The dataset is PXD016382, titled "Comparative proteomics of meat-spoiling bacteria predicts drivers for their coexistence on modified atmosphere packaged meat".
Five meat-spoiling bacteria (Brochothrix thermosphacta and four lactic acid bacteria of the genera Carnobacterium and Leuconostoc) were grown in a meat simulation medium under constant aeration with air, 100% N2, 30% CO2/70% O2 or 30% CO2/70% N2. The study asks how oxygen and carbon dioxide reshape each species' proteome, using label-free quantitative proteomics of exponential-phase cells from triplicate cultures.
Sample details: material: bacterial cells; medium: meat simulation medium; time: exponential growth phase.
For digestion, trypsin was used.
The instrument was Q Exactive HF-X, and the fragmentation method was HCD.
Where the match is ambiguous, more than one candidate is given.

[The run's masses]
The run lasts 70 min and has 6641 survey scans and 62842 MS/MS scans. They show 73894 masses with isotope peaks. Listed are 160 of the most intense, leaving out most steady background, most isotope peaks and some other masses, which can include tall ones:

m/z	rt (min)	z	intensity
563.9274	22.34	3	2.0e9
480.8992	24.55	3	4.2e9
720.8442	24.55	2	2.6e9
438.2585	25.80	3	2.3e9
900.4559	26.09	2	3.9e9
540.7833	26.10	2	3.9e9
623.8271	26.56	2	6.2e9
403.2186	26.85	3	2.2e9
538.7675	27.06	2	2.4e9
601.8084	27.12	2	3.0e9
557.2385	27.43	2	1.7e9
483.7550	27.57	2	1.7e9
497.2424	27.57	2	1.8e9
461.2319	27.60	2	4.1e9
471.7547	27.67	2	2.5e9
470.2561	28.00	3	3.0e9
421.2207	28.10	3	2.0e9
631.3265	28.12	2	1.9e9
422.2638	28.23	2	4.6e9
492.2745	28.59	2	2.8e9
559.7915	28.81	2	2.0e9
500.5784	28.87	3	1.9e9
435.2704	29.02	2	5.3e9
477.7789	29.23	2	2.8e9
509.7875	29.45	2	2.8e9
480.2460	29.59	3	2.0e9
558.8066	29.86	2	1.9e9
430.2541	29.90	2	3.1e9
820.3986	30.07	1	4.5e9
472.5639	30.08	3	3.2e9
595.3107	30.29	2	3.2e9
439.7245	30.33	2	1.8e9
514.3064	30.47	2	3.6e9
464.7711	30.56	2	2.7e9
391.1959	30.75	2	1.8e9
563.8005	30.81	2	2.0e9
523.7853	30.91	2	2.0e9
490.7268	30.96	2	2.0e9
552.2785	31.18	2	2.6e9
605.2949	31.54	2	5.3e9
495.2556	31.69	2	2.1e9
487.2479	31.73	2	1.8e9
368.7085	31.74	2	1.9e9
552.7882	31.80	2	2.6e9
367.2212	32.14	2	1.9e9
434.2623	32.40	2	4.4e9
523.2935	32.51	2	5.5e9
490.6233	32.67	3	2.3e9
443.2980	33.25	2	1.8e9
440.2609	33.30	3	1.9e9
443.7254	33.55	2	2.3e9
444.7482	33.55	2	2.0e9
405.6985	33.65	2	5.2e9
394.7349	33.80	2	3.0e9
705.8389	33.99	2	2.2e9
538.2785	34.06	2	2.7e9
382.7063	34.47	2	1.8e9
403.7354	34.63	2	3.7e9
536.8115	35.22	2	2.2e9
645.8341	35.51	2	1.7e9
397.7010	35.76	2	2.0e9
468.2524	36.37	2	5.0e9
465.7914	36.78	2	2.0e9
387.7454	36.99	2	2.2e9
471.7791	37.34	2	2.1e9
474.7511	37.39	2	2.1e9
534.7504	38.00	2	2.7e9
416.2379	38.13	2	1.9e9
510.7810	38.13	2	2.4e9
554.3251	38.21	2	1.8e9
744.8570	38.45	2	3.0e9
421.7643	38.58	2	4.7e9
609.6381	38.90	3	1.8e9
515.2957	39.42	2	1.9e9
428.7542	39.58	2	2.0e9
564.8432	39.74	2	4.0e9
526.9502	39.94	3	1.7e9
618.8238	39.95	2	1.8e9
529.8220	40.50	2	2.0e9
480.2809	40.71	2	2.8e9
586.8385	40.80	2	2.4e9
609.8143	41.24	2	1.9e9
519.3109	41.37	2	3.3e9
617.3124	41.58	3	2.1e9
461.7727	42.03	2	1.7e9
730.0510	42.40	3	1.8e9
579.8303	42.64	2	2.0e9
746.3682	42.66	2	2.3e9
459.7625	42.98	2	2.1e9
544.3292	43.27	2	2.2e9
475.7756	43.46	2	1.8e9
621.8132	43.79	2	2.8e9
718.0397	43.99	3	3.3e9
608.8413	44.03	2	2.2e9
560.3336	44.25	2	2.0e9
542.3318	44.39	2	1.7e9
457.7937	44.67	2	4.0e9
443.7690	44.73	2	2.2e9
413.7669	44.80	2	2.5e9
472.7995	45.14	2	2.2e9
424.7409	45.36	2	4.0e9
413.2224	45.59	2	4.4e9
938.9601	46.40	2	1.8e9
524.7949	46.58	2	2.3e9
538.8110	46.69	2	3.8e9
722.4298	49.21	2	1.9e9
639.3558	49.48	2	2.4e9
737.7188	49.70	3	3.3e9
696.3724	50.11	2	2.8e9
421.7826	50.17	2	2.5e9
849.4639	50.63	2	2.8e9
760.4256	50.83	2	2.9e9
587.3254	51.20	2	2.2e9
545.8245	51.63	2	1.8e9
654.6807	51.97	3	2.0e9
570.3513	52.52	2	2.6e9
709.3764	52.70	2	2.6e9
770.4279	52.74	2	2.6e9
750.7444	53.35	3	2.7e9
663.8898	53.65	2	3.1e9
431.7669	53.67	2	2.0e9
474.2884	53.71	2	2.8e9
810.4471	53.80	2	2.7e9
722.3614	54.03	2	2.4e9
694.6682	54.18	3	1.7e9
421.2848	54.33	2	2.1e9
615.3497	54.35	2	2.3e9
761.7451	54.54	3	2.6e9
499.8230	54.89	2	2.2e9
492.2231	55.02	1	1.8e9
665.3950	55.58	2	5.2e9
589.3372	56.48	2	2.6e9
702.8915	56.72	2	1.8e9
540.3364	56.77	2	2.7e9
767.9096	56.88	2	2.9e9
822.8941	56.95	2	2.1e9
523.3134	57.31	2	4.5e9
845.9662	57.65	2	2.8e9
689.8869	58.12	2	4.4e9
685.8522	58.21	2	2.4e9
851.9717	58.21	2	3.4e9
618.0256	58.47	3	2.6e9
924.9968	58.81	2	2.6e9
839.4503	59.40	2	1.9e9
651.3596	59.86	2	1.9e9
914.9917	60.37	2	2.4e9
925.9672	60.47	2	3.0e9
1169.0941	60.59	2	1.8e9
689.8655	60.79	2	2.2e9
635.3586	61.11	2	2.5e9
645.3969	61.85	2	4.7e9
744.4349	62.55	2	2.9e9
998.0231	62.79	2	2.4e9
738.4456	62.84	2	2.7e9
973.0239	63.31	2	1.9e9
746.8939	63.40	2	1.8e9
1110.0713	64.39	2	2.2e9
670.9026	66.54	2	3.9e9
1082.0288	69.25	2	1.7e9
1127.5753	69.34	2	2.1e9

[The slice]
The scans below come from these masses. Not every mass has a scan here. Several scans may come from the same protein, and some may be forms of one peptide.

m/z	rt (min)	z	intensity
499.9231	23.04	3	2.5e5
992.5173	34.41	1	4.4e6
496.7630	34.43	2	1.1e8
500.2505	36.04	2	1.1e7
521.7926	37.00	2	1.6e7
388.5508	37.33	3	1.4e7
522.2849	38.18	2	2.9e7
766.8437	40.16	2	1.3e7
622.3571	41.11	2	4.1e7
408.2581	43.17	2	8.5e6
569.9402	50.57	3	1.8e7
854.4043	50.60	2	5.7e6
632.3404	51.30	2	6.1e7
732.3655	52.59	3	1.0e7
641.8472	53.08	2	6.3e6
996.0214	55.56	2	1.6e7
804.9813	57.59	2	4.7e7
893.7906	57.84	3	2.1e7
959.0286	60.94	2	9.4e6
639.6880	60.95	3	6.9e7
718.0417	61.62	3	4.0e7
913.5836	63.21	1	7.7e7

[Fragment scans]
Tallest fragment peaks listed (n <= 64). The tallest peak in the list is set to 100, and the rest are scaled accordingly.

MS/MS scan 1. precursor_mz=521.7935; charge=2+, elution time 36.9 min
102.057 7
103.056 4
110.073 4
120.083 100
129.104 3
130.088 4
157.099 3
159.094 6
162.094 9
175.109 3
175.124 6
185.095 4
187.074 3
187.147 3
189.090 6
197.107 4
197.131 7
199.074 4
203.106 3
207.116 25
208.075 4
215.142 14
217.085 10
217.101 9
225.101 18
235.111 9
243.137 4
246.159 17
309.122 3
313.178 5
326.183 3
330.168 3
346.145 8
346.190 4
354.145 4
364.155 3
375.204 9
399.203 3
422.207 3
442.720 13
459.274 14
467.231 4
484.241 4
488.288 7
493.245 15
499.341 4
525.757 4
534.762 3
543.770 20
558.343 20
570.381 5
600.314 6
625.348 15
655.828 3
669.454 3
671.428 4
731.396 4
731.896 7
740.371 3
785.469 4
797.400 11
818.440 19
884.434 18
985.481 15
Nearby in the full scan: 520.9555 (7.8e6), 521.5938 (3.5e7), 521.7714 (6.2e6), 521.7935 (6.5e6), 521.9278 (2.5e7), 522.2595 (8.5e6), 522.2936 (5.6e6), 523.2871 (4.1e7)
What it could be:
* EGANIVLNGR | 0.90
From: 3-oxoacyl-[acyl-carrier-protein] reductase (fabG, A0AAW9JX69)
Ion assignments: y1+ = 175.124 | y3+ = 346.190 | y4+ = 459.274 | y5+ = 558.343 | y6+ = 671.428 | y7+ = 785.469 | b2+ = 187.074 | b4-H2O+ = 354.145 | b5-H2O+ = 467.231 | a1+ = 102.057

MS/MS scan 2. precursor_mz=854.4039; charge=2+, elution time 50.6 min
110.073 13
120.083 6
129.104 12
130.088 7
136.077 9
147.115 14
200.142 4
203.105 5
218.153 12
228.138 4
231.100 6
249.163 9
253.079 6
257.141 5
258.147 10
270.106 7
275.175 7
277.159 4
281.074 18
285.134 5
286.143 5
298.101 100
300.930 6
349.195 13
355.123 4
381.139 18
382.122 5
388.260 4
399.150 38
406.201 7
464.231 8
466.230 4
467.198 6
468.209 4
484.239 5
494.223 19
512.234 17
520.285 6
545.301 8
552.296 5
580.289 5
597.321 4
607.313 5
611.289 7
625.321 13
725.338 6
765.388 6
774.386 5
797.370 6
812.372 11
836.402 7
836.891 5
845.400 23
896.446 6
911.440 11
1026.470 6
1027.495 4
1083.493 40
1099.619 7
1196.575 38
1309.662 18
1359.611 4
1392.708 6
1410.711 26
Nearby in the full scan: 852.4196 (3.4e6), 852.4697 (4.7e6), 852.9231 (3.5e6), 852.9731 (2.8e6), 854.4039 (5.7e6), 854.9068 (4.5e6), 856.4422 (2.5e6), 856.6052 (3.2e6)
What it could be:
* C[+57.0215]HTILGDVSNFDMAK | 0.99
From: 3-oxoacyl-[acyl-carrier-protein] reductase (fabG, A0AAW9JX69)
Ion assignments: y1+ = 147.115 | y2+ = 218.153 | y3+ = 349.195 | y5+ = 611.289 | y6+ = 725.338 | y7+ = 812.372 | y8+ = 911.440 | y9+ = 1026.470 | y10+ = 1083.493 | y11+ = 1196.575 | y12+ = 1309.662 | y13+ = 1410.711 | y14++ = 774.386 | b2+ = 298.101 | b3+ = 399.150 | b4+ = 512.234 | b5+ = 625.321 | b7+ = 797.370 | b8+ = 896.446 | b12+ = 1359.611 | y1-H2O+ = 129.104 | y1-NH3+ = 130.088 | y2-H2O+ = 200.142 | y13-H2O+ = 1392.708 | y14-H2O++ = 765.388 | b3-H2O+ = 381.139 | b4-H2O+ = 494.223 | b5-H2O+ = 607.313 | a2+ = 270.106 | a4+ = 484.239 | a5+ = 597.321 | precursor-H2O++ = 845.400 | int(LGD) = 286.143 | imm(H) = 110.073 | imm(F) = 120.083

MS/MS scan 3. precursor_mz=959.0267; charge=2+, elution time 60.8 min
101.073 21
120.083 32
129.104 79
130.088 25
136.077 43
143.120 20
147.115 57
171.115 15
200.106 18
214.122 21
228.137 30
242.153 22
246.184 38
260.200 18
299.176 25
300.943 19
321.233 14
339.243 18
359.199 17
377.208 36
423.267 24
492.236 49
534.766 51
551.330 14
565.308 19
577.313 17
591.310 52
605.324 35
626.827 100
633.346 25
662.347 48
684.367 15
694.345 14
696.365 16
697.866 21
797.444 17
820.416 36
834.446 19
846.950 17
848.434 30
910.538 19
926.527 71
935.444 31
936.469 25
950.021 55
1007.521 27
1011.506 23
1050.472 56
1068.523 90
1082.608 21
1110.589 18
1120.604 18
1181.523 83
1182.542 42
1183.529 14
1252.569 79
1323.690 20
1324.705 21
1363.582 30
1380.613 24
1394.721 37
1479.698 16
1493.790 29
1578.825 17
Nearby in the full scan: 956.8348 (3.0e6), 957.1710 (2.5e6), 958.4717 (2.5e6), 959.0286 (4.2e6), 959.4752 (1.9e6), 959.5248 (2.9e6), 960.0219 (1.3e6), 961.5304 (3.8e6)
What it could be:
* KPISEELIAEIEGFDVK | 0.99
From: 3-oxoacyl-[acyl-carrier-protein] reductase (fabG, A0AAW9JX69)
Ion assignments: y1+ = 147.115 | y2+ = 246.184 | y5+ = 565.308 | y6+ = 694.345 | y8+ = 936.469 | y9+ = 1007.521 | y10+ = 1120.604 | y14+ = 1578.825 | b3+ = 339.243 | b6+ = 684.367 | b7+ = 797.444 | b8+ = 910.538 | y1-H2O+ = 129.104 | y1-NH3+ = 130.088 | b3-H2O+ = 321.233 | precursor-H2O++ = 950.021 | imm(F) = 120.083
Apparently also in the isolation window: RTDLFSQYGIAAAVQAMDDSQLDTEK, 3+, precursor 958.47. Ions: y3+ = 377.208 | y4+ = 492.236 | y5+ = 605.324 | b5+ = 633.346 | y7+ = 820.416 | b7+ = 848.434 | y8+ = 935.444 | b8+ = 1011.506 | y9+ = 1050.472 | b9+ = 1068.523 | b12+ = 1323.690 | y12+ = 1380.613 | b13+ = 1394.721 | b14+ = 1493.790

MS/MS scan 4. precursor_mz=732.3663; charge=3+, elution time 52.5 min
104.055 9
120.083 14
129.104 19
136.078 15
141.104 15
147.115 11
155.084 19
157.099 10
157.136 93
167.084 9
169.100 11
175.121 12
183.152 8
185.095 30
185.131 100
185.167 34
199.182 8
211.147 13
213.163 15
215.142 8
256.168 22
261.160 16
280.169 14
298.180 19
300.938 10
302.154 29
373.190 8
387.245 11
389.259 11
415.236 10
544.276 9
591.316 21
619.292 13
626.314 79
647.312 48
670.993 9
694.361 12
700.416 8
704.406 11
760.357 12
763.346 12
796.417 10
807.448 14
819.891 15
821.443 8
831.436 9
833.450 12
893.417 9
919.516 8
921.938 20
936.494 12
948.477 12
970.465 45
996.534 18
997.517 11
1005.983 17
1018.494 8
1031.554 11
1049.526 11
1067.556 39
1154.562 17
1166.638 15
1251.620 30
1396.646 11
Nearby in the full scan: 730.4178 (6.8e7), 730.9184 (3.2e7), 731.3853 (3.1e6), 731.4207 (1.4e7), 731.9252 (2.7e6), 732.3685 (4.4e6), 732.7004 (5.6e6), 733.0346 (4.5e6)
What it could be:
* AIAPGFIETDMTDELSDKNK | 0.99
From: 3-oxoacyl-[acyl-carrier-protein] reductase (fabG, A0AAW9JX69)
Ion assignments: y1+ = 147.115 | y2+ = 261.160 | y3+ = 389.259 | y5+ = 591.316 | y6+ = 704.406 | y7+ = 833.450 | y8+ = 948.477 | y9+ = 1049.526 | y12+ = 1396.646 | y13++ = 763.346 | y14++ = 819.891 | y16++ = 921.938 | y17++ = 970.465 | y17+++ = 647.312 | y18++ = 1005.983 | y18+++ = 670.993 | b2+ = 185.131 | b3+ = 256.168 | y1-H2O+ = 129.104 | b10-H2O+ = 997.517 | a2+ = 157.136 | int(PGF) = 302.154 | int(APGF) = 373.190 | imm(M) = 104.055 | imm(F) = 120.083

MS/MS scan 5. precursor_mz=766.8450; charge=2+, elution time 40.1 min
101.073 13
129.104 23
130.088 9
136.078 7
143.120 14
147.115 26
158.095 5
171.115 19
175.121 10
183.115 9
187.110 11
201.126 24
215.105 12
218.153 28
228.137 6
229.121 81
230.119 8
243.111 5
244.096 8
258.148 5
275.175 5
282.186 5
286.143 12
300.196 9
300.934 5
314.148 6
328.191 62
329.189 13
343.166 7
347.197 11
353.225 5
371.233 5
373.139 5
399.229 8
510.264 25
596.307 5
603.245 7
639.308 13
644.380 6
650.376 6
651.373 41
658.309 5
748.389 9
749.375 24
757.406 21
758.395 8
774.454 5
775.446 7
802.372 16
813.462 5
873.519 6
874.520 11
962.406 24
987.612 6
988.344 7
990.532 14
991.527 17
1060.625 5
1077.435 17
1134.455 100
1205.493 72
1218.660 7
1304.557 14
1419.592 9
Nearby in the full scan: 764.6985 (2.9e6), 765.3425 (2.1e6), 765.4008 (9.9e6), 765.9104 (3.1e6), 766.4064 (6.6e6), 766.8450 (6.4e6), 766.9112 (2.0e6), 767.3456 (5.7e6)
What it could be:
* LDVAGDC[+57.0215]YEYEAK | 0.99
From: Uncharacterized protein (RAK27_06200, A0AAW9K7H6)
Ion assignments: y1+ = 147.115 | y2+ = 218.153 | y3+ = 347.197 | y4+ = 510.264 | y5+ = 639.308 | y6+ = 802.372 | y7+ = 962.406 | y8+ = 1077.435 | y9+ = 1134.455 | y10+ = 1205.493 | y10++ = 603.245 | y11+ = 1304.557 | y12+ = 1419.592 | b2+ = 229.121 | b3+ = 328.191 | b4+ = 399.229 | y1-H2O+ = 129.104 | y1-NH3+ = 130.088 | y3-H2O+ = 329.189 | a2+ = 201.126 | a3+ = 300.196 | a4+ = 371.233 | int(VA-CO) = 143.120 | int(VA) = 171.115 | int(DV-CO) = 187.110 | int(DV) = 215.105 | int(VAG) = 228.137 | int(AGD) = 244.096 | int(DVA) = 286.143 | int(DVAG) = 343.166 | imm(Y) = 136.078

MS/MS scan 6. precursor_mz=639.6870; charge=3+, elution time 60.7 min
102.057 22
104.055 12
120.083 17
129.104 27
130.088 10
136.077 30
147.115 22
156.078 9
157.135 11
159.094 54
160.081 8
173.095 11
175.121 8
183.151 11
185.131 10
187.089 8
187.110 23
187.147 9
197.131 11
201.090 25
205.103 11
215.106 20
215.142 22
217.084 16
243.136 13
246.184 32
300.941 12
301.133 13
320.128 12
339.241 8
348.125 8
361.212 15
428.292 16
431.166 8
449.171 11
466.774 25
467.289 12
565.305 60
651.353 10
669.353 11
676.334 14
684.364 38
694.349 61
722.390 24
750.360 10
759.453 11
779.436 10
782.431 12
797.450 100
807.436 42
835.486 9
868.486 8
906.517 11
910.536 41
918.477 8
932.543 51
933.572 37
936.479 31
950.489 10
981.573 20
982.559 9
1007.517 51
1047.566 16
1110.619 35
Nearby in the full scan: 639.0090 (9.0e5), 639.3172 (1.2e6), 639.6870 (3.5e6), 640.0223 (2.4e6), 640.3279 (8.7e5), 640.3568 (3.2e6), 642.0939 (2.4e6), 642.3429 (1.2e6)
The same neutral mass as scan 3, at another charge and at about the same time. Recurring here: scan 3's b7+, b8+, y1+, y2+, y5+, y6+, y8+ and y9+.
What it could be:
* KPISEELIAEIEGFDVK | 0.99
From: 3-oxoacyl-[acyl-carrier-protein] reductase (fabG, A0AAW9JX69)
Ion assignments: y1+ = 147.115 | y2+ = 246.184 | y3+ = 361.212 | y5+ = 565.305 | y6+ = 694.349 | y7+ = 807.436 | y8+ = 936.479 | y9+ = 1007.517 | b3+ = 339.241 | b6+ = 684.364 | b7+ = 797.450 | b8+ = 910.536 | b9+ = 981.573 | b10+ = 1110.619 | y1-H2O+ = 129.104 | y1-NH3+ = 130.088 | y6-H2O+ = 676.334 | y8-H2O+ = 918.477 | b7-H2O+ = 779.436 | int(IA-CO) = 157.135 | int(AE-CO) = 173.095 | int(IA) = 185.131 | int(DV-CO) = 187.110 | int(AE) = 201.090 | int(DV) = 215.106 | int(EL-CO) = 215.142 | int(SE) = 217.084 | int(EL) = 243.136 | int(GFD) = 320.128 | int(EGFD) = 449.171 | int(PISEEL) = 669.353 | imm(E) = 102.057 | imm(F) = 120.083

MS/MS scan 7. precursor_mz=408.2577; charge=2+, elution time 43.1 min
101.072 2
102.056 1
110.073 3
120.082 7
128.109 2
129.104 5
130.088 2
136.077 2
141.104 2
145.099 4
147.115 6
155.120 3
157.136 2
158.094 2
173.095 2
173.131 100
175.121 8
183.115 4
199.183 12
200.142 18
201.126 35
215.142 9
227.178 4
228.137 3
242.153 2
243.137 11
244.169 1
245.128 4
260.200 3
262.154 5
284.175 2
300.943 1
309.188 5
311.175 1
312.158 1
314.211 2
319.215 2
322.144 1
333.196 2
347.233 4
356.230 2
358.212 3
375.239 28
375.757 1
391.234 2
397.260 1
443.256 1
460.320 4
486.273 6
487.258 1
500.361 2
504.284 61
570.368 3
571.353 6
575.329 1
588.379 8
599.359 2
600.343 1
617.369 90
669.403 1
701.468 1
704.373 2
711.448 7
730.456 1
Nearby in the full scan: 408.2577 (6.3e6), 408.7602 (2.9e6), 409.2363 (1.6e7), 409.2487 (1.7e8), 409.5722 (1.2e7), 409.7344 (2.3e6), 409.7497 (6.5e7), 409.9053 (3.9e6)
What it could be:
* NIQLSLK | 0.85
* NLKEALK | 0.05
Another sequence also explains some of the peaks.
From: Uncharacterized protein (RAK27_06200, A0AAW9K7H6)
Ion assignments under the best match: y1+ = 147.115 | y2+ = 260.200 | y3+ = 347.233 | y4+ = 460.320 | y5+ = 588.379 | y6+ = 701.468 | b2+ = 228.137 | b6+ = 669.403 | y1-H2O+ = 129.104 | y1-NH3+ = 130.088 | y5-H2O+ = 570.368 | y5-NH3+ = 571.353 | a2+ = 200.142 | imm(Q) = 101.072

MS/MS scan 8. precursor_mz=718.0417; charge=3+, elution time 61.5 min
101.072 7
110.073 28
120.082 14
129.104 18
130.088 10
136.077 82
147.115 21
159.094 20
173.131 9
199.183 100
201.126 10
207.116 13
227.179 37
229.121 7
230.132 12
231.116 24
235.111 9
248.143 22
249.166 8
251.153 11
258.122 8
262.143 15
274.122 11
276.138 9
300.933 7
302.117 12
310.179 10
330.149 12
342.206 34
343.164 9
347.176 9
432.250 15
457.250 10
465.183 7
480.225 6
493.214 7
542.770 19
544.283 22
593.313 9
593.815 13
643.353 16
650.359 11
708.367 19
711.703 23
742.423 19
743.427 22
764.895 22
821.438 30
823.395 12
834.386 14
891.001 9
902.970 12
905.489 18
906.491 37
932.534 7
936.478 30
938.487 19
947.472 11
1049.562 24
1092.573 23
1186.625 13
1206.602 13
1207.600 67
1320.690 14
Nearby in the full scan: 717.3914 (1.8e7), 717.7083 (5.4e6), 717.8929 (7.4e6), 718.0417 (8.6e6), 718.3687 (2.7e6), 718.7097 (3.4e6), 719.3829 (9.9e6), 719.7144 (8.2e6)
What it could be:
* QFAYINDLHILDFEGLDK with an M+1 precursor | 0.99
From: Probable septum site-determining protein MinC (minC, A0AAW9KAT5)
Ion assignments: y1+ = 147.115 | y2+ = 262.143 | y4+ = 432.250 | y6+ = 708.367 | y7+ = 823.395 | y8+ = 936.478 | y9+ = 1049.562 | y10+ = 1186.625 | y10++ = 593.815 | y11++ = 650.359 | y13++ = 764.895 | y14++ = 821.438 | y15++ = 902.970 | y16++ = 938.487 | b2+ = 276.138 | b3+ = 347.176 | y1-H2O+ = 129.104 | y1-NH3+ = 130.088 | b3-NH3+ = 330.149 | b4-NH3+ = 493.214 | b7-H2O+ = 834.386 | b8-H2O+ = 947.472 | b9-H2O++ = 542.770 | a1+ = 101.072 | a2+ = 248.143 | precursor-H2O+++ = 711.703 | int(IL-CO) = 199.183 | int(DL-CO) = 201.126 | int(AY-CO) = 207.116 | int(IL) = 227.179 | int(DL) = 229.121 | int(AY) = 235.111 | int(LH) = 251.153 | int(ILD) = 342.206 | int(IND) = 343.164 | int(NDLH) = 480.225 | imm(H) = 110.073 | imm(F) = 120.082 | imm(Y) = 136.077

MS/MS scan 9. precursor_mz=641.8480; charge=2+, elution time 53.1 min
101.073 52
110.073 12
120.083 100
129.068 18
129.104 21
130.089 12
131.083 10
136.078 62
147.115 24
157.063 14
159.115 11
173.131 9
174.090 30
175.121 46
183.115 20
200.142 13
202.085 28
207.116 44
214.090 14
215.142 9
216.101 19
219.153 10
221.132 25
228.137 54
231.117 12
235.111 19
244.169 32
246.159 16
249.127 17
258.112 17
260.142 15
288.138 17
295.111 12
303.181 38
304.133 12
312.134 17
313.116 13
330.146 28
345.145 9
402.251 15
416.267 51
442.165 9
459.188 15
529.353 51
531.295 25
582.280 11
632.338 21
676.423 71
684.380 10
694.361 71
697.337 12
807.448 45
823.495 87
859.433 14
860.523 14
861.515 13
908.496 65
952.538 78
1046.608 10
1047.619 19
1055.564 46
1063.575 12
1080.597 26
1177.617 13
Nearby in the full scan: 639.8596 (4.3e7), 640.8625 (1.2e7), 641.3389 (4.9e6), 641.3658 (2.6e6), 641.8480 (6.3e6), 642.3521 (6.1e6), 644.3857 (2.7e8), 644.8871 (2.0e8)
What it could be:
* GAVFTLYEINR | 0.90
From: Uncharacterized protein (RAK27_06200, A0AAW9K7H6)
Ion assignments: y1+ = 175.121 | y3+ = 402.251 | y4+ = 531.295 | y5+ = 694.361 | y6+ = 807.448 | y7+ = 908.496 | y8+ = 1055.564 | b2+ = 129.068 | b3+ = 228.137 | a2+ = 101.073 | a3+ = 200.142 | imm(F) = 120.083 | imm(Y) = 136.078
Apparently also in the isolation window: NSQEFFLLQR, 2+, precursor 641.33. Ions: b2+ = 202.085 | y2+ = 303.181 | b3+ = 330.146 | y3+ = 416.267 | b4+ = 459.188 | y4+ = 529.353 | y5+ = 676.423 | y6+ = 823.495 | y7+ = 952.538 | y8+ = 1080.597

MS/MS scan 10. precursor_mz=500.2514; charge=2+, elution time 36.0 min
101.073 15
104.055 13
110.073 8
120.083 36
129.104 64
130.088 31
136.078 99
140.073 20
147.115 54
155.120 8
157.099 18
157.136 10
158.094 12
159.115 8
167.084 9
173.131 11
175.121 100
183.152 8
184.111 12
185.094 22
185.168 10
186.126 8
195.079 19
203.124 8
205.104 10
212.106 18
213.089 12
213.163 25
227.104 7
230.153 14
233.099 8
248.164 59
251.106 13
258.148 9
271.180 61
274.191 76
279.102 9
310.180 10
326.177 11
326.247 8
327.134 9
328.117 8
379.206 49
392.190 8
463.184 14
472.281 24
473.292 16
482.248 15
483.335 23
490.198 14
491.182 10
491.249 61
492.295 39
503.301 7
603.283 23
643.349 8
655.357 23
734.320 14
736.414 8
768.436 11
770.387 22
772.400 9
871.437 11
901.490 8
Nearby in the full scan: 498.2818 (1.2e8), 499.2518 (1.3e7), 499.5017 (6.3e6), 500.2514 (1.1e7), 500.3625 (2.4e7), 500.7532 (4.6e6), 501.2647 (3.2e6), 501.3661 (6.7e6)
What it could be:
* QTDYLMTK | 0.99
From: GNAT family N-acetyltransferase (RAK27_04335, A0AAW9JTF2)
Ion assignments: y1+ = 147.115 | y2+ = 248.164 | y3+ = 379.206 | y4+ = 492.295 | y5+ = 655.357 | y6+ = 770.387 | y7+ = 871.437 | y1-H2O+ = 129.104 | y1-NH3+ = 130.088 | y2-H2O+ = 230.153 | b2-H2O+ = 212.106 | b2-NH3+ = 213.089 | b3-H2O+ = 327.134 | b3-NH3+ = 328.117 | b4-H2O+ = 490.198 | b4-NH3+ = 491.182 | b5-H2O+ = 603.283 | a1+ = 101.073 | precursor-H2O++ = 491.249 | int(DYL) = 392.190 | imm(M) = 104.055 | imm(Y) = 136.078

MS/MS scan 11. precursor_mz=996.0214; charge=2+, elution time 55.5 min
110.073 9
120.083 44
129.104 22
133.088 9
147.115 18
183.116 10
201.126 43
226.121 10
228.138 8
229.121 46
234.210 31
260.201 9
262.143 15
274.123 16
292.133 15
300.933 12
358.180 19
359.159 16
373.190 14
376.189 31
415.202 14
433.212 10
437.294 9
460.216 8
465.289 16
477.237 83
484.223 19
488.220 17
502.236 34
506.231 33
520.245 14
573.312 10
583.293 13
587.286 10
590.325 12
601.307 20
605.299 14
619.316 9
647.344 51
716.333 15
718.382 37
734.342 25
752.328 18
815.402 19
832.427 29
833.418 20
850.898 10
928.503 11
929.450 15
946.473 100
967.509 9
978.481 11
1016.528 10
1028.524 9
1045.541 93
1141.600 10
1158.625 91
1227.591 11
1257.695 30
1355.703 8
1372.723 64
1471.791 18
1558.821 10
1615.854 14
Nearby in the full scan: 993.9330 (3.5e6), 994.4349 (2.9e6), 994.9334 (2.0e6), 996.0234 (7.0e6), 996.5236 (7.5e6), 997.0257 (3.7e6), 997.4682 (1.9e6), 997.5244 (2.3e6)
What it could be:
* EVFGSVDVLVNNAGITNDK | 0.99
From: 3-oxoacyl-[acyl-carrier-protein] reductase (fabG, A0AAW9JX69)
Ion assignments: y1+ = 147.115 | y2+ = 262.143 | y4+ = 477.237 | y5+ = 590.325 | y6+ = 647.344 | y7+ = 718.382 | y8+ = 832.427 | y9+ = 946.473 | y10+ = 1045.541 | y11+ = 1158.625 | y12+ = 1257.695 | y13+ = 1372.723 | y14+ = 1471.791 | y15+ = 1558.821 | b2+ = 229.121 | b3+ = 376.189 | b4+ = 433.212 | b5+ = 520.245 | b6+ = 619.316 | b7+ = 734.342 | b8+ = 833.418 | b16+ = 1615.854 | y1-H2O+ = 129.104 | y3-NH3+ = 359.159 | y9-NH3+ = 929.450 | y13-NH3+ = 1355.703 | b3-H2O+ = 358.180 | b4-H2O+ = 415.202 | b5-H2O+ = 502.236 | b6-H2O+ = 601.307 | b7-H2O+ = 716.333 | b8-H2O+ = 815.402 | b11-H2O+ = 1141.600 | a2+ = 201.126 | int(FGS-H2O) = 274.123 | int(FGS) = 292.133 | imm(F) = 120.083

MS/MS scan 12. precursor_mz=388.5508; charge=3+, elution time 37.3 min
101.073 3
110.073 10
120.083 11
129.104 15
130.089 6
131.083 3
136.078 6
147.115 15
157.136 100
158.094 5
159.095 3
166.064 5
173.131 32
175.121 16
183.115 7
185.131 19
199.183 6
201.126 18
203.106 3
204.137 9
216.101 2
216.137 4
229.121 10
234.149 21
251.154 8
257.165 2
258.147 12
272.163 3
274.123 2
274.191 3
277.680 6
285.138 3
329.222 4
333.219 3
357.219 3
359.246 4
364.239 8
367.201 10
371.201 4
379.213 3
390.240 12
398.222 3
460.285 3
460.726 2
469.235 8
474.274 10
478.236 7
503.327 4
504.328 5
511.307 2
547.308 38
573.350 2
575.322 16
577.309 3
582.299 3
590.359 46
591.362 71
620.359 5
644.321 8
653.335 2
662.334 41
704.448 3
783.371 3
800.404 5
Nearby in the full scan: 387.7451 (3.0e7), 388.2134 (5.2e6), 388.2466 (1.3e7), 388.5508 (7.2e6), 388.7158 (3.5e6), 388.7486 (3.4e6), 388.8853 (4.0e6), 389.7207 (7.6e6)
What it could be:
* LIHFASQYGK | 0.99
From: GNAT family N-acetyltransferase (RAK27_04335, A0AAW9JTF2)
Ion assignments: y1+ = 147.115 | y2+ = 204.137 | y3+ = 367.201 | y5+ = 582.299 | y6+ = 653.335 | y7+ = 800.404 | y8++ = 469.235 | b3+ = 364.239 | b4+ = 511.307 | y1-H2O+ = 129.104 | y1-NH3+ = 130.089 | y4-NH3+ = 478.236 | y7-NH3+ = 783.371 | y8-NH3++ = 460.726 | a2+ = 199.183 | imm(Q) = 101.073 | imm(H) = 110.073 | imm(F) = 120.083 | imm(Y) = 136.078
Apparently also in the isolation window: AISLGVSK, 2+, precursor 387.74. Ions: b2+ = 185.131 | y2+ = 234.149 | b3+ = 272.163 | y3+ = 333.219 | y4+ = 390.240 | y5+ = 503.327 | y6+ = 590.359

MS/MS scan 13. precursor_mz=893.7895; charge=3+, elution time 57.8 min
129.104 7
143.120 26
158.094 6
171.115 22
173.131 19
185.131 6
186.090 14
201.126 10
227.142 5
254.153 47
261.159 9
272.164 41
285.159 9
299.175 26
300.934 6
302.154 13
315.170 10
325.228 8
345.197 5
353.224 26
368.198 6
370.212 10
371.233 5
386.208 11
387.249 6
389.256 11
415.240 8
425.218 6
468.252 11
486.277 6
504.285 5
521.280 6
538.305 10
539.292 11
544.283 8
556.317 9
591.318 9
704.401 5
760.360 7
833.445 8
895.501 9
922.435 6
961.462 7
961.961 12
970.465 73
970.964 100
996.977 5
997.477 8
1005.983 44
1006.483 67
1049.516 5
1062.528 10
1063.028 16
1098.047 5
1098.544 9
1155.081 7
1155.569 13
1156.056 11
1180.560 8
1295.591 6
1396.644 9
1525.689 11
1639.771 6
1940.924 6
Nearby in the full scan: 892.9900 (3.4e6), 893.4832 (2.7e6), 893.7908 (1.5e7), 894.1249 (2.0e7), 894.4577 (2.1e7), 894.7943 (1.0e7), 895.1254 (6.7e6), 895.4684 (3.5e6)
Relative to scan 4, the neutral mass is about 484.27 Da heavier. The peaks in common include scan 4's y3+, y5+, y6+, y7+, y9+, y12+, y17++ and y18++.
What it could be:
* GITVNAIAPGFIETDMTDELSDKNK | 0.99
From: 3-oxoacyl-[acyl-carrier-protein] reductase (fabG, A0AAW9JX69)
Ion assignments: y2+ = 261.159 | y3+ = 389.256 | y4+ = 504.285 | y5+ = 591.318 | y6+ = 704.401 | y7+ = 833.445 | y9+ = 1049.516 | y10+ = 1180.560 | y11+ = 1295.591 | y12+ = 1396.644 | y13+ = 1525.689 | y17++ = 970.465 | y18++ = 1005.983 | y19++ = 1062.528 | y20++ = 1098.047 | b2+ = 171.115 | b3+ = 272.164 | b4+ = 371.233 | b6+ = 556.317 | y1-H2O+ = 129.104 | y4-H2O+ = 486.277 | y17-H2O++ = 961.462 | y18-H2O++ = 996.977 | y18-NH3++ = 997.477 | b3-H2O+ = 254.153 | b4-H2O+ = 353.224 | b5-NH3+ = 468.252 | b6-H2O+ = 538.305 | b6-NH3+ = 539.292 | a2+ = 143.120 | int(NA-CO) = 158.094 | int(TV-CO) = 173.131 | int(AI) = 185.131 | int(NA) = 186.090 | int(TV) = 201.126 | int(VNA) = 285.159 | int(NAI) = 299.175 | int(PGF) = 302.154 | int(TVN) = 315.170 | int(NAIA) = 370.212 | int(TVNA) = 386.208 | int(PGFI) = 415.240 | int(PGFIE) = 544.283 | y17-H2O++ isotope = 961.961 | y17++ isotope = 970.964 | y18++ isotope = 1006.483 | y19++ isotope = 1063.028 | y20++ isotope = 1098.544

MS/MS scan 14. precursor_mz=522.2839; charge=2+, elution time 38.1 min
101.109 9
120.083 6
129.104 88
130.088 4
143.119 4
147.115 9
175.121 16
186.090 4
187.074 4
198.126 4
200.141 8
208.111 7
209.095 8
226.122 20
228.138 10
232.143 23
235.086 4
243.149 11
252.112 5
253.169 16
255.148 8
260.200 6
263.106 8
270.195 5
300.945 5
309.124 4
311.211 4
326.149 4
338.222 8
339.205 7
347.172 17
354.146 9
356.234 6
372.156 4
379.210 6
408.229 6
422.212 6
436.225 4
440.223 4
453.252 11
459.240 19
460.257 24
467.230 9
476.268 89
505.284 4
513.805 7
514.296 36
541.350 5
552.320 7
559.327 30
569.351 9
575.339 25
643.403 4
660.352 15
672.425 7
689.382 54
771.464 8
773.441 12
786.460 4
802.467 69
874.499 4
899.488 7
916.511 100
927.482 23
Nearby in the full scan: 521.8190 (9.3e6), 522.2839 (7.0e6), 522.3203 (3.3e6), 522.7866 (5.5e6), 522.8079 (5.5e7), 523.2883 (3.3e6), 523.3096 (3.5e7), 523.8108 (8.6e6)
Relative to scan 1, this peptide measures about 0.98 Da heavier. Recurring here: scan 1's b2+ and y1+. Shifted by that mass: that scan's y3+ to 347.172, y4+ to 460.257, y5+ to 559.327, y7+ to 786.460.
What it could be:
* EGANIVLN[+0.9840]GR | 0.90
From: 3-oxoacyl-[acyl-carrier-protein] reductase (fabG, A0AAW9JX69)
Ion assignments: y1+ = 175.121 | y2+ = 232.143 | y3+ = 347.172 | y4+ = 460.257 | y5+ = 559.327 | y7+ = 786.460 | b2+ = 187.074 | b4+ = 372.156 | b4-H2O+ = 354.146 | b5-H2O+ = 467.230

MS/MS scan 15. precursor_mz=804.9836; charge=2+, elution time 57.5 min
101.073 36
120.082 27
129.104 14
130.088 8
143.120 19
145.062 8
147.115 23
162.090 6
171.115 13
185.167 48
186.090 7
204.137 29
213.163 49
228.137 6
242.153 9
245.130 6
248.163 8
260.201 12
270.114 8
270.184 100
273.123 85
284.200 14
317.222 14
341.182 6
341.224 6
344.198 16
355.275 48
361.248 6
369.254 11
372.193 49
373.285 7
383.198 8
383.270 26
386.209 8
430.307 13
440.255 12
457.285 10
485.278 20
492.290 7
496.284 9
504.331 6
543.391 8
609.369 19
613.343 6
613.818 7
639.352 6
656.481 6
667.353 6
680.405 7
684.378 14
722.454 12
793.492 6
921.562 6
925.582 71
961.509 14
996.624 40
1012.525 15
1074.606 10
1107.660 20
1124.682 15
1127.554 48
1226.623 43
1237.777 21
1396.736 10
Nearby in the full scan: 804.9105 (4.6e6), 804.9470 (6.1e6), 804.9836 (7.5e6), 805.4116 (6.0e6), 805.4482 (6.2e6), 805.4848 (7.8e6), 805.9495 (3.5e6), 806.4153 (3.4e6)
What it could be:
* SGQVLQAPGDILLIGK | 0.99
From: Probable septum site-determining protein MinC (minC, A0AAW9KAT5)
Ion assignments: y1+ = 147.115 | y2+ = 204.137 | y3+ = 317.222 | y4+ = 430.307 | y5+ = 543.391 | y6+ = 656.481 | y9+ = 925.582 | y10+ = 996.624 | y11+ = 1124.682 | y12+ = 1237.777 | b2+ = 145.062 | b3+ = 273.123 | b4+ = 372.193 | b5+ = 485.278 | b6+ = 613.343 | b7+ = 684.378 | y1-H2O+ = 129.104 | y1-NH3+ = 130.088 | y11-NH3+ = 1107.660 | b7-NH3+ = 667.353 | a3+ = 245.130 | a4+ = 344.198 | a5+ = 457.285 | int(PGD) = 270.114 | int(LIG) = 284.200 | int(QVL) = 341.224 | int(PGDI) = 383.198 | int(PGDIL) = 496.284 | int(PGDILL) = 609.369 | imm(Q) = 101.073

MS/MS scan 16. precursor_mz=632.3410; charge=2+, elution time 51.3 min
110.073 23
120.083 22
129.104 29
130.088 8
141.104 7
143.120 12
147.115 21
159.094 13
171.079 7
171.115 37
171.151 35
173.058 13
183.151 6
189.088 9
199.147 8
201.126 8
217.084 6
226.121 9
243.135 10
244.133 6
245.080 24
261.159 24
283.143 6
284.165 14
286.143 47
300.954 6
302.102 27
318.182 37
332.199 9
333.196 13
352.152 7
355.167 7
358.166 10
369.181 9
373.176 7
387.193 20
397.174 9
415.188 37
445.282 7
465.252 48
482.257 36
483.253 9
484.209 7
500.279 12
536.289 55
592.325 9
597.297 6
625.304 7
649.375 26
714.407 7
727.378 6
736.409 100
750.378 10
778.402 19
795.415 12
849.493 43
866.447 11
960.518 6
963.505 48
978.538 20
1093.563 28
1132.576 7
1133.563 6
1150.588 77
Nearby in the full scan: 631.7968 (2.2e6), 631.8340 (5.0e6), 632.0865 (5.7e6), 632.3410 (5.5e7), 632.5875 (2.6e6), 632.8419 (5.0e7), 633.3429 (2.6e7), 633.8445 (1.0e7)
What it could be:
* IGDELSIAFGNK | 0.99
From: RQC P-site tRNA stabilizing factor (rqcP, A0AAW9JQK5)
Ion assignments: y1+ = 147.115 | y2+ = 261.159 | y3+ = 318.182 | y4+ = 465.252 | y5+ = 536.289 | y6+ = 649.375 | y7+ = 736.409 | y8+ = 849.493 | y9+ = 978.538 | y10+ = 1093.563 | y11+ = 1150.588 | b2+ = 171.115 | b3+ = 286.143 | b4+ = 415.188 | y1-H2O+ = 129.104 | y1-NH3+ = 130.088 | y2-NH3+ = 244.133 | y11-H2O+ = 1132.576 | y11-NH3+ = 1133.563 | b4-H2O+ = 397.174 | b6-H2O+ = 597.297 | a2+ = 143.120 | a4+ = 387.193 | int(GD) = 173.058 | int(LS) = 201.126 | int(DE-CO) = 217.084 | int(EL) = 243.135 | int(DE) = 245.080 | int(GDE) = 302.102 | int(IAF) = 332.199 | int(DEL) = 358.166 | imm(F) = 120.083

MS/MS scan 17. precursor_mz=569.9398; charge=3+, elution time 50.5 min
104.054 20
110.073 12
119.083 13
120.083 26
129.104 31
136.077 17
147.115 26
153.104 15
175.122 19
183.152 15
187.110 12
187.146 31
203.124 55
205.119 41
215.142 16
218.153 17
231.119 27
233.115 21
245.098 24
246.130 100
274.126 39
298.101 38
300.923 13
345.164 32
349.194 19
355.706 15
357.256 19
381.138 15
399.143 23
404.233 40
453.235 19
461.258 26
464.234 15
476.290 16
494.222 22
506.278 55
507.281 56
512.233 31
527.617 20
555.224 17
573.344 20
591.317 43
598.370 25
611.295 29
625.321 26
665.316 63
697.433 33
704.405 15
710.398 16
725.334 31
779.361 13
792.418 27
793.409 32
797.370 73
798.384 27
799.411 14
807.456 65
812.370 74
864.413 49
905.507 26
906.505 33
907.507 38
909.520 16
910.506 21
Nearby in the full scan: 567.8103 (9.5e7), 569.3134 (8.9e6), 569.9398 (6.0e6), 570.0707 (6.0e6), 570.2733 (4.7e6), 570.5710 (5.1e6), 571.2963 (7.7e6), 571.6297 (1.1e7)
The same neutral mass as scan 2, in a different charge state and at about the same time. Recurring here: scan 2's b5+, b7+, y1+, y2+, y3+, y5+, y6+ and y7+.
What it could be:
* C[+57.0215]HTILGDVSNFDMAK | 0.99
From: 3-oxoacyl-[acyl-carrier-protein] reductase (fabG, A0AAW9JX69)
Ion assignments: y1+ = 147.115 | y2+ = 218.153 | y3+ = 349.194 | y5+ = 611.295 | y6+ = 725.334 | y7+ = 812.370 | b2+ = 298.101 | b3+ = 399.143 | b4+ = 512.233 | b5+ = 625.321 | b7+ = 797.370 | y1-H2O+ = 129.104 | b3-H2O+ = 381.138 | b4-H2O+ = 494.222 | b7-H2O+ = 779.361 | imm(M) = 104.054 | imm(H) = 110.073 | imm(F) = 120.083
Apparently also in the isolation window: KNLIEVPM[+15.9949]VESTIPHEVIGR, 4+, precursor 570.07. Ions: y1+ = 175.122 | y5+ = 573.344 | b6+ = 697.433 | y6+ = 710.398 | y7+ = 807.456

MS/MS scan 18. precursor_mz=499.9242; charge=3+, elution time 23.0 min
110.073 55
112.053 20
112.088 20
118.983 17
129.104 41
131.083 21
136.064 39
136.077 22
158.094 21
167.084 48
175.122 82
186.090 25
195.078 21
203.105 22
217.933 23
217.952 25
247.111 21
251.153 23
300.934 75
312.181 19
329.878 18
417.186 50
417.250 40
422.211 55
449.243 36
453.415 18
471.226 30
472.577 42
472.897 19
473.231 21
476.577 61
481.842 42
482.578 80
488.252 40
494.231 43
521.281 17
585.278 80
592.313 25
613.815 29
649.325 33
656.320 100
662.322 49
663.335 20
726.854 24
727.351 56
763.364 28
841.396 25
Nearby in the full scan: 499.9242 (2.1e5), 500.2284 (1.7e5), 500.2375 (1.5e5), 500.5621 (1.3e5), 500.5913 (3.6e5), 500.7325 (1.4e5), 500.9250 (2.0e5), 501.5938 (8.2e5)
What it could be: none found

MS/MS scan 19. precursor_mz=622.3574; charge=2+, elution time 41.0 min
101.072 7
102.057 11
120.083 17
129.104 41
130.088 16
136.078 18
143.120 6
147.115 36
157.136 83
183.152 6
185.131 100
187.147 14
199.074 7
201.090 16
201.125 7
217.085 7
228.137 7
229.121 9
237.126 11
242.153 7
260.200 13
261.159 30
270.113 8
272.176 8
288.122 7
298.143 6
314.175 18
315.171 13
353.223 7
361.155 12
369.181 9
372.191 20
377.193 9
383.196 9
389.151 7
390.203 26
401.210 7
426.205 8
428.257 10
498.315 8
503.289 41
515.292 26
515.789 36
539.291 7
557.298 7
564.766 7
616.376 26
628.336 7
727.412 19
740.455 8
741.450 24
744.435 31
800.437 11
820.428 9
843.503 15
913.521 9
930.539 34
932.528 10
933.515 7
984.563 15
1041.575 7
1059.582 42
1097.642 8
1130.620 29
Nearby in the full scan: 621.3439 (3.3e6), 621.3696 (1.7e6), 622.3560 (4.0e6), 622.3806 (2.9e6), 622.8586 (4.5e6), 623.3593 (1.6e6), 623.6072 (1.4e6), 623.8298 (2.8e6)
What it could be:
* IAESVQIIENK | 0.99
From: Probable septum site-determining protein MinC (minC, A0AAW9KAT5)
Ion assignments: y1+ = 147.115 | y2+ = 261.159 | y3+ = 390.203 | y4+ = 503.289 | y5+ = 616.376 | y6+ = 744.435 | y7+ = 843.503 | y8+ = 930.539 | y9+ = 1059.582 | y10+ = 1130.620 | b2+ = 185.131 | b3+ = 314.175 | b4+ = 401.210 | b6+ = 628.336 | y1-H2O+ = 129.104 | y1-NH3+ = 130.088 | y3-H2O+ = 372.191 | y6-NH3+ = 727.412 | y9-H2O+ = 1041.575 | y10-NH3++ = 557.298 | b4-H2O+ = 383.196 | a2+ = 157.136 | int(ES-H2O) = 199.074 | int(AE) = 201.090 | int(ES) = 217.085 | int(VQ) = 228.137 | int(QI) = 242.153 | int(AES-H2O) = 270.113 | int(AES) = 288.122 | int(SVQ) = 315.171 | int(SVQI) = 428.257 | imm(Q) = 101.072 | imm(E) = 102.057

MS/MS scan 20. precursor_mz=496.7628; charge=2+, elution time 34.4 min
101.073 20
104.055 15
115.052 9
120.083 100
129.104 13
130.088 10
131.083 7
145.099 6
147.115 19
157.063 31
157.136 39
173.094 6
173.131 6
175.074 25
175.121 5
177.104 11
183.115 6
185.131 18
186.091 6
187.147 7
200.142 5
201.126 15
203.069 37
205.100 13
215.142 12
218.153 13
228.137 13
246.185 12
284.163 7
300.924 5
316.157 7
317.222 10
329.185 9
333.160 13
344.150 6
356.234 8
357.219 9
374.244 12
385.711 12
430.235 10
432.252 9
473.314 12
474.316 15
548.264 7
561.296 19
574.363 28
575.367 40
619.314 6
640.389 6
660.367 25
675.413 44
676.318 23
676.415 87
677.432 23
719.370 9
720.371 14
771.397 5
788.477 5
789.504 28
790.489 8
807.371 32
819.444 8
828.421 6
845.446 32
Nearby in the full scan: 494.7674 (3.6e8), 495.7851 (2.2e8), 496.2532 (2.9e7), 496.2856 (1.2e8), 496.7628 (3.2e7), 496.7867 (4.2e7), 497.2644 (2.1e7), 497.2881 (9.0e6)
What it could be:
* FGQVEDVAK | 0.99
From: 3-oxoacyl-[acyl-carrier-protein] reductase (fabG, A0AAW9JX69)
Ion assignments: y1+ = 147.115 | y2+ = 218.153 | y3+ = 317.222 | y4+ = 432.252 | y5+ = 561.296 | y6+ = 660.367 | y8+ = 845.446 | b2+ = 205.100 | b3+ = 333.160 | y1-H2O+ = 129.104 | y1-NH3+ = 130.088 | y2-H2O+ = 200.142 | y2-NH3+ = 201.126 | y7-NH3+ = 771.397 | y7-H2O++ = 385.711 | y8-NH3+ = 828.421 | a2+ = 177.104 | int(VED) = 344.150 | imm(Q) = 101.073 | imm(F) = 120.083

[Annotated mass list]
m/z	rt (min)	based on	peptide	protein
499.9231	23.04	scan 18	unknown	-
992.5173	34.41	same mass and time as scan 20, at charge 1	FGQVEDVAK	fabG
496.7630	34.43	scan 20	FGQVEDVAK	fabG
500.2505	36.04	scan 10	QTDYLMTK	GNAT family N-acetyltransferase (A0AAW9JTF2)
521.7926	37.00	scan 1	EGANIVLNGR	fabG
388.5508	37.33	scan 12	LIHFASQYGK	GNAT family N-acetyltransferase (A0AAW9JTF2)
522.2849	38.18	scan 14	EGANIVLN[+0.9840]GR	fabG
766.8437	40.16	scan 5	LDVAGDC[+57.0215]YEYEAK	Uncharacterized protein (A0AAW9K7H6)
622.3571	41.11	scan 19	IAESVQIIENK	minC
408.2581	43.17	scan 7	NIQLSLK	Uncharacterized protein (A0AAW9K7H6)
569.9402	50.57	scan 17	C[+57.0215]HTILGDVSNFDMAK	fabG
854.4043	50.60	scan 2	C[+57.0215]HTILGDVSNFDMAK	fabG
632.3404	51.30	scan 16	IGDELSIAFGNK	rqcP
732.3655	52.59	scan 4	AIAPGFIETDMTDELSDKNK	fabG
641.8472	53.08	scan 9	GAVFTLYEINR	Uncharacterized protein (A0AAW9K7H6)
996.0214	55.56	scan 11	EVFGSVDVLVNNAGITNDK	fabG
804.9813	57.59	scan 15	SGQVLQAPGDILLIGK	minC
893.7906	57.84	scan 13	GITVNAIAPGFIETDMTDELSDKNK	fabG
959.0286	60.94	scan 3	KPISEELIAEIEGFDVK	fabG
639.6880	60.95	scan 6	KPISEELIAEIEGFDVK	fabG
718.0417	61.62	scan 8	QFAYINDLHILDFEGLDK with an M+1 precursor	minC
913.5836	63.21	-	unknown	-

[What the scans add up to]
- Scans 1, 2, 3, 4, 6, 11, 13, 14, 17 and 20: 7 peptides of 3-oxoacyl-[acyl-carrier-protein] reductase (fabG, A0AAW9JX69). These scans cover residues 28-69, 77-95, 175-199 and 211-219 of its 245 residues.
- Scans 5, 7 and 9: 3 peptides of Uncharacterized protein (RAK27_06200, A0AAW9K7H6). These scans cover residues 10-16, 40-52 and 54-64 of its 158 residues.
- Scans 8, 15 and 19: 3 peptides of Probable septum site-determining protein MinC (minC, A0AAW9KAT5). These scans cover residues 114-129, 176-186 and 197-214 of its 230 residues.
- Scans 10 and 12: 2 peptides of GNAT family N-acetyltransferase (RAK27_04335, A0AAW9JTF2). These scans cover residues 111-120 and 162-169 of its 171 residues.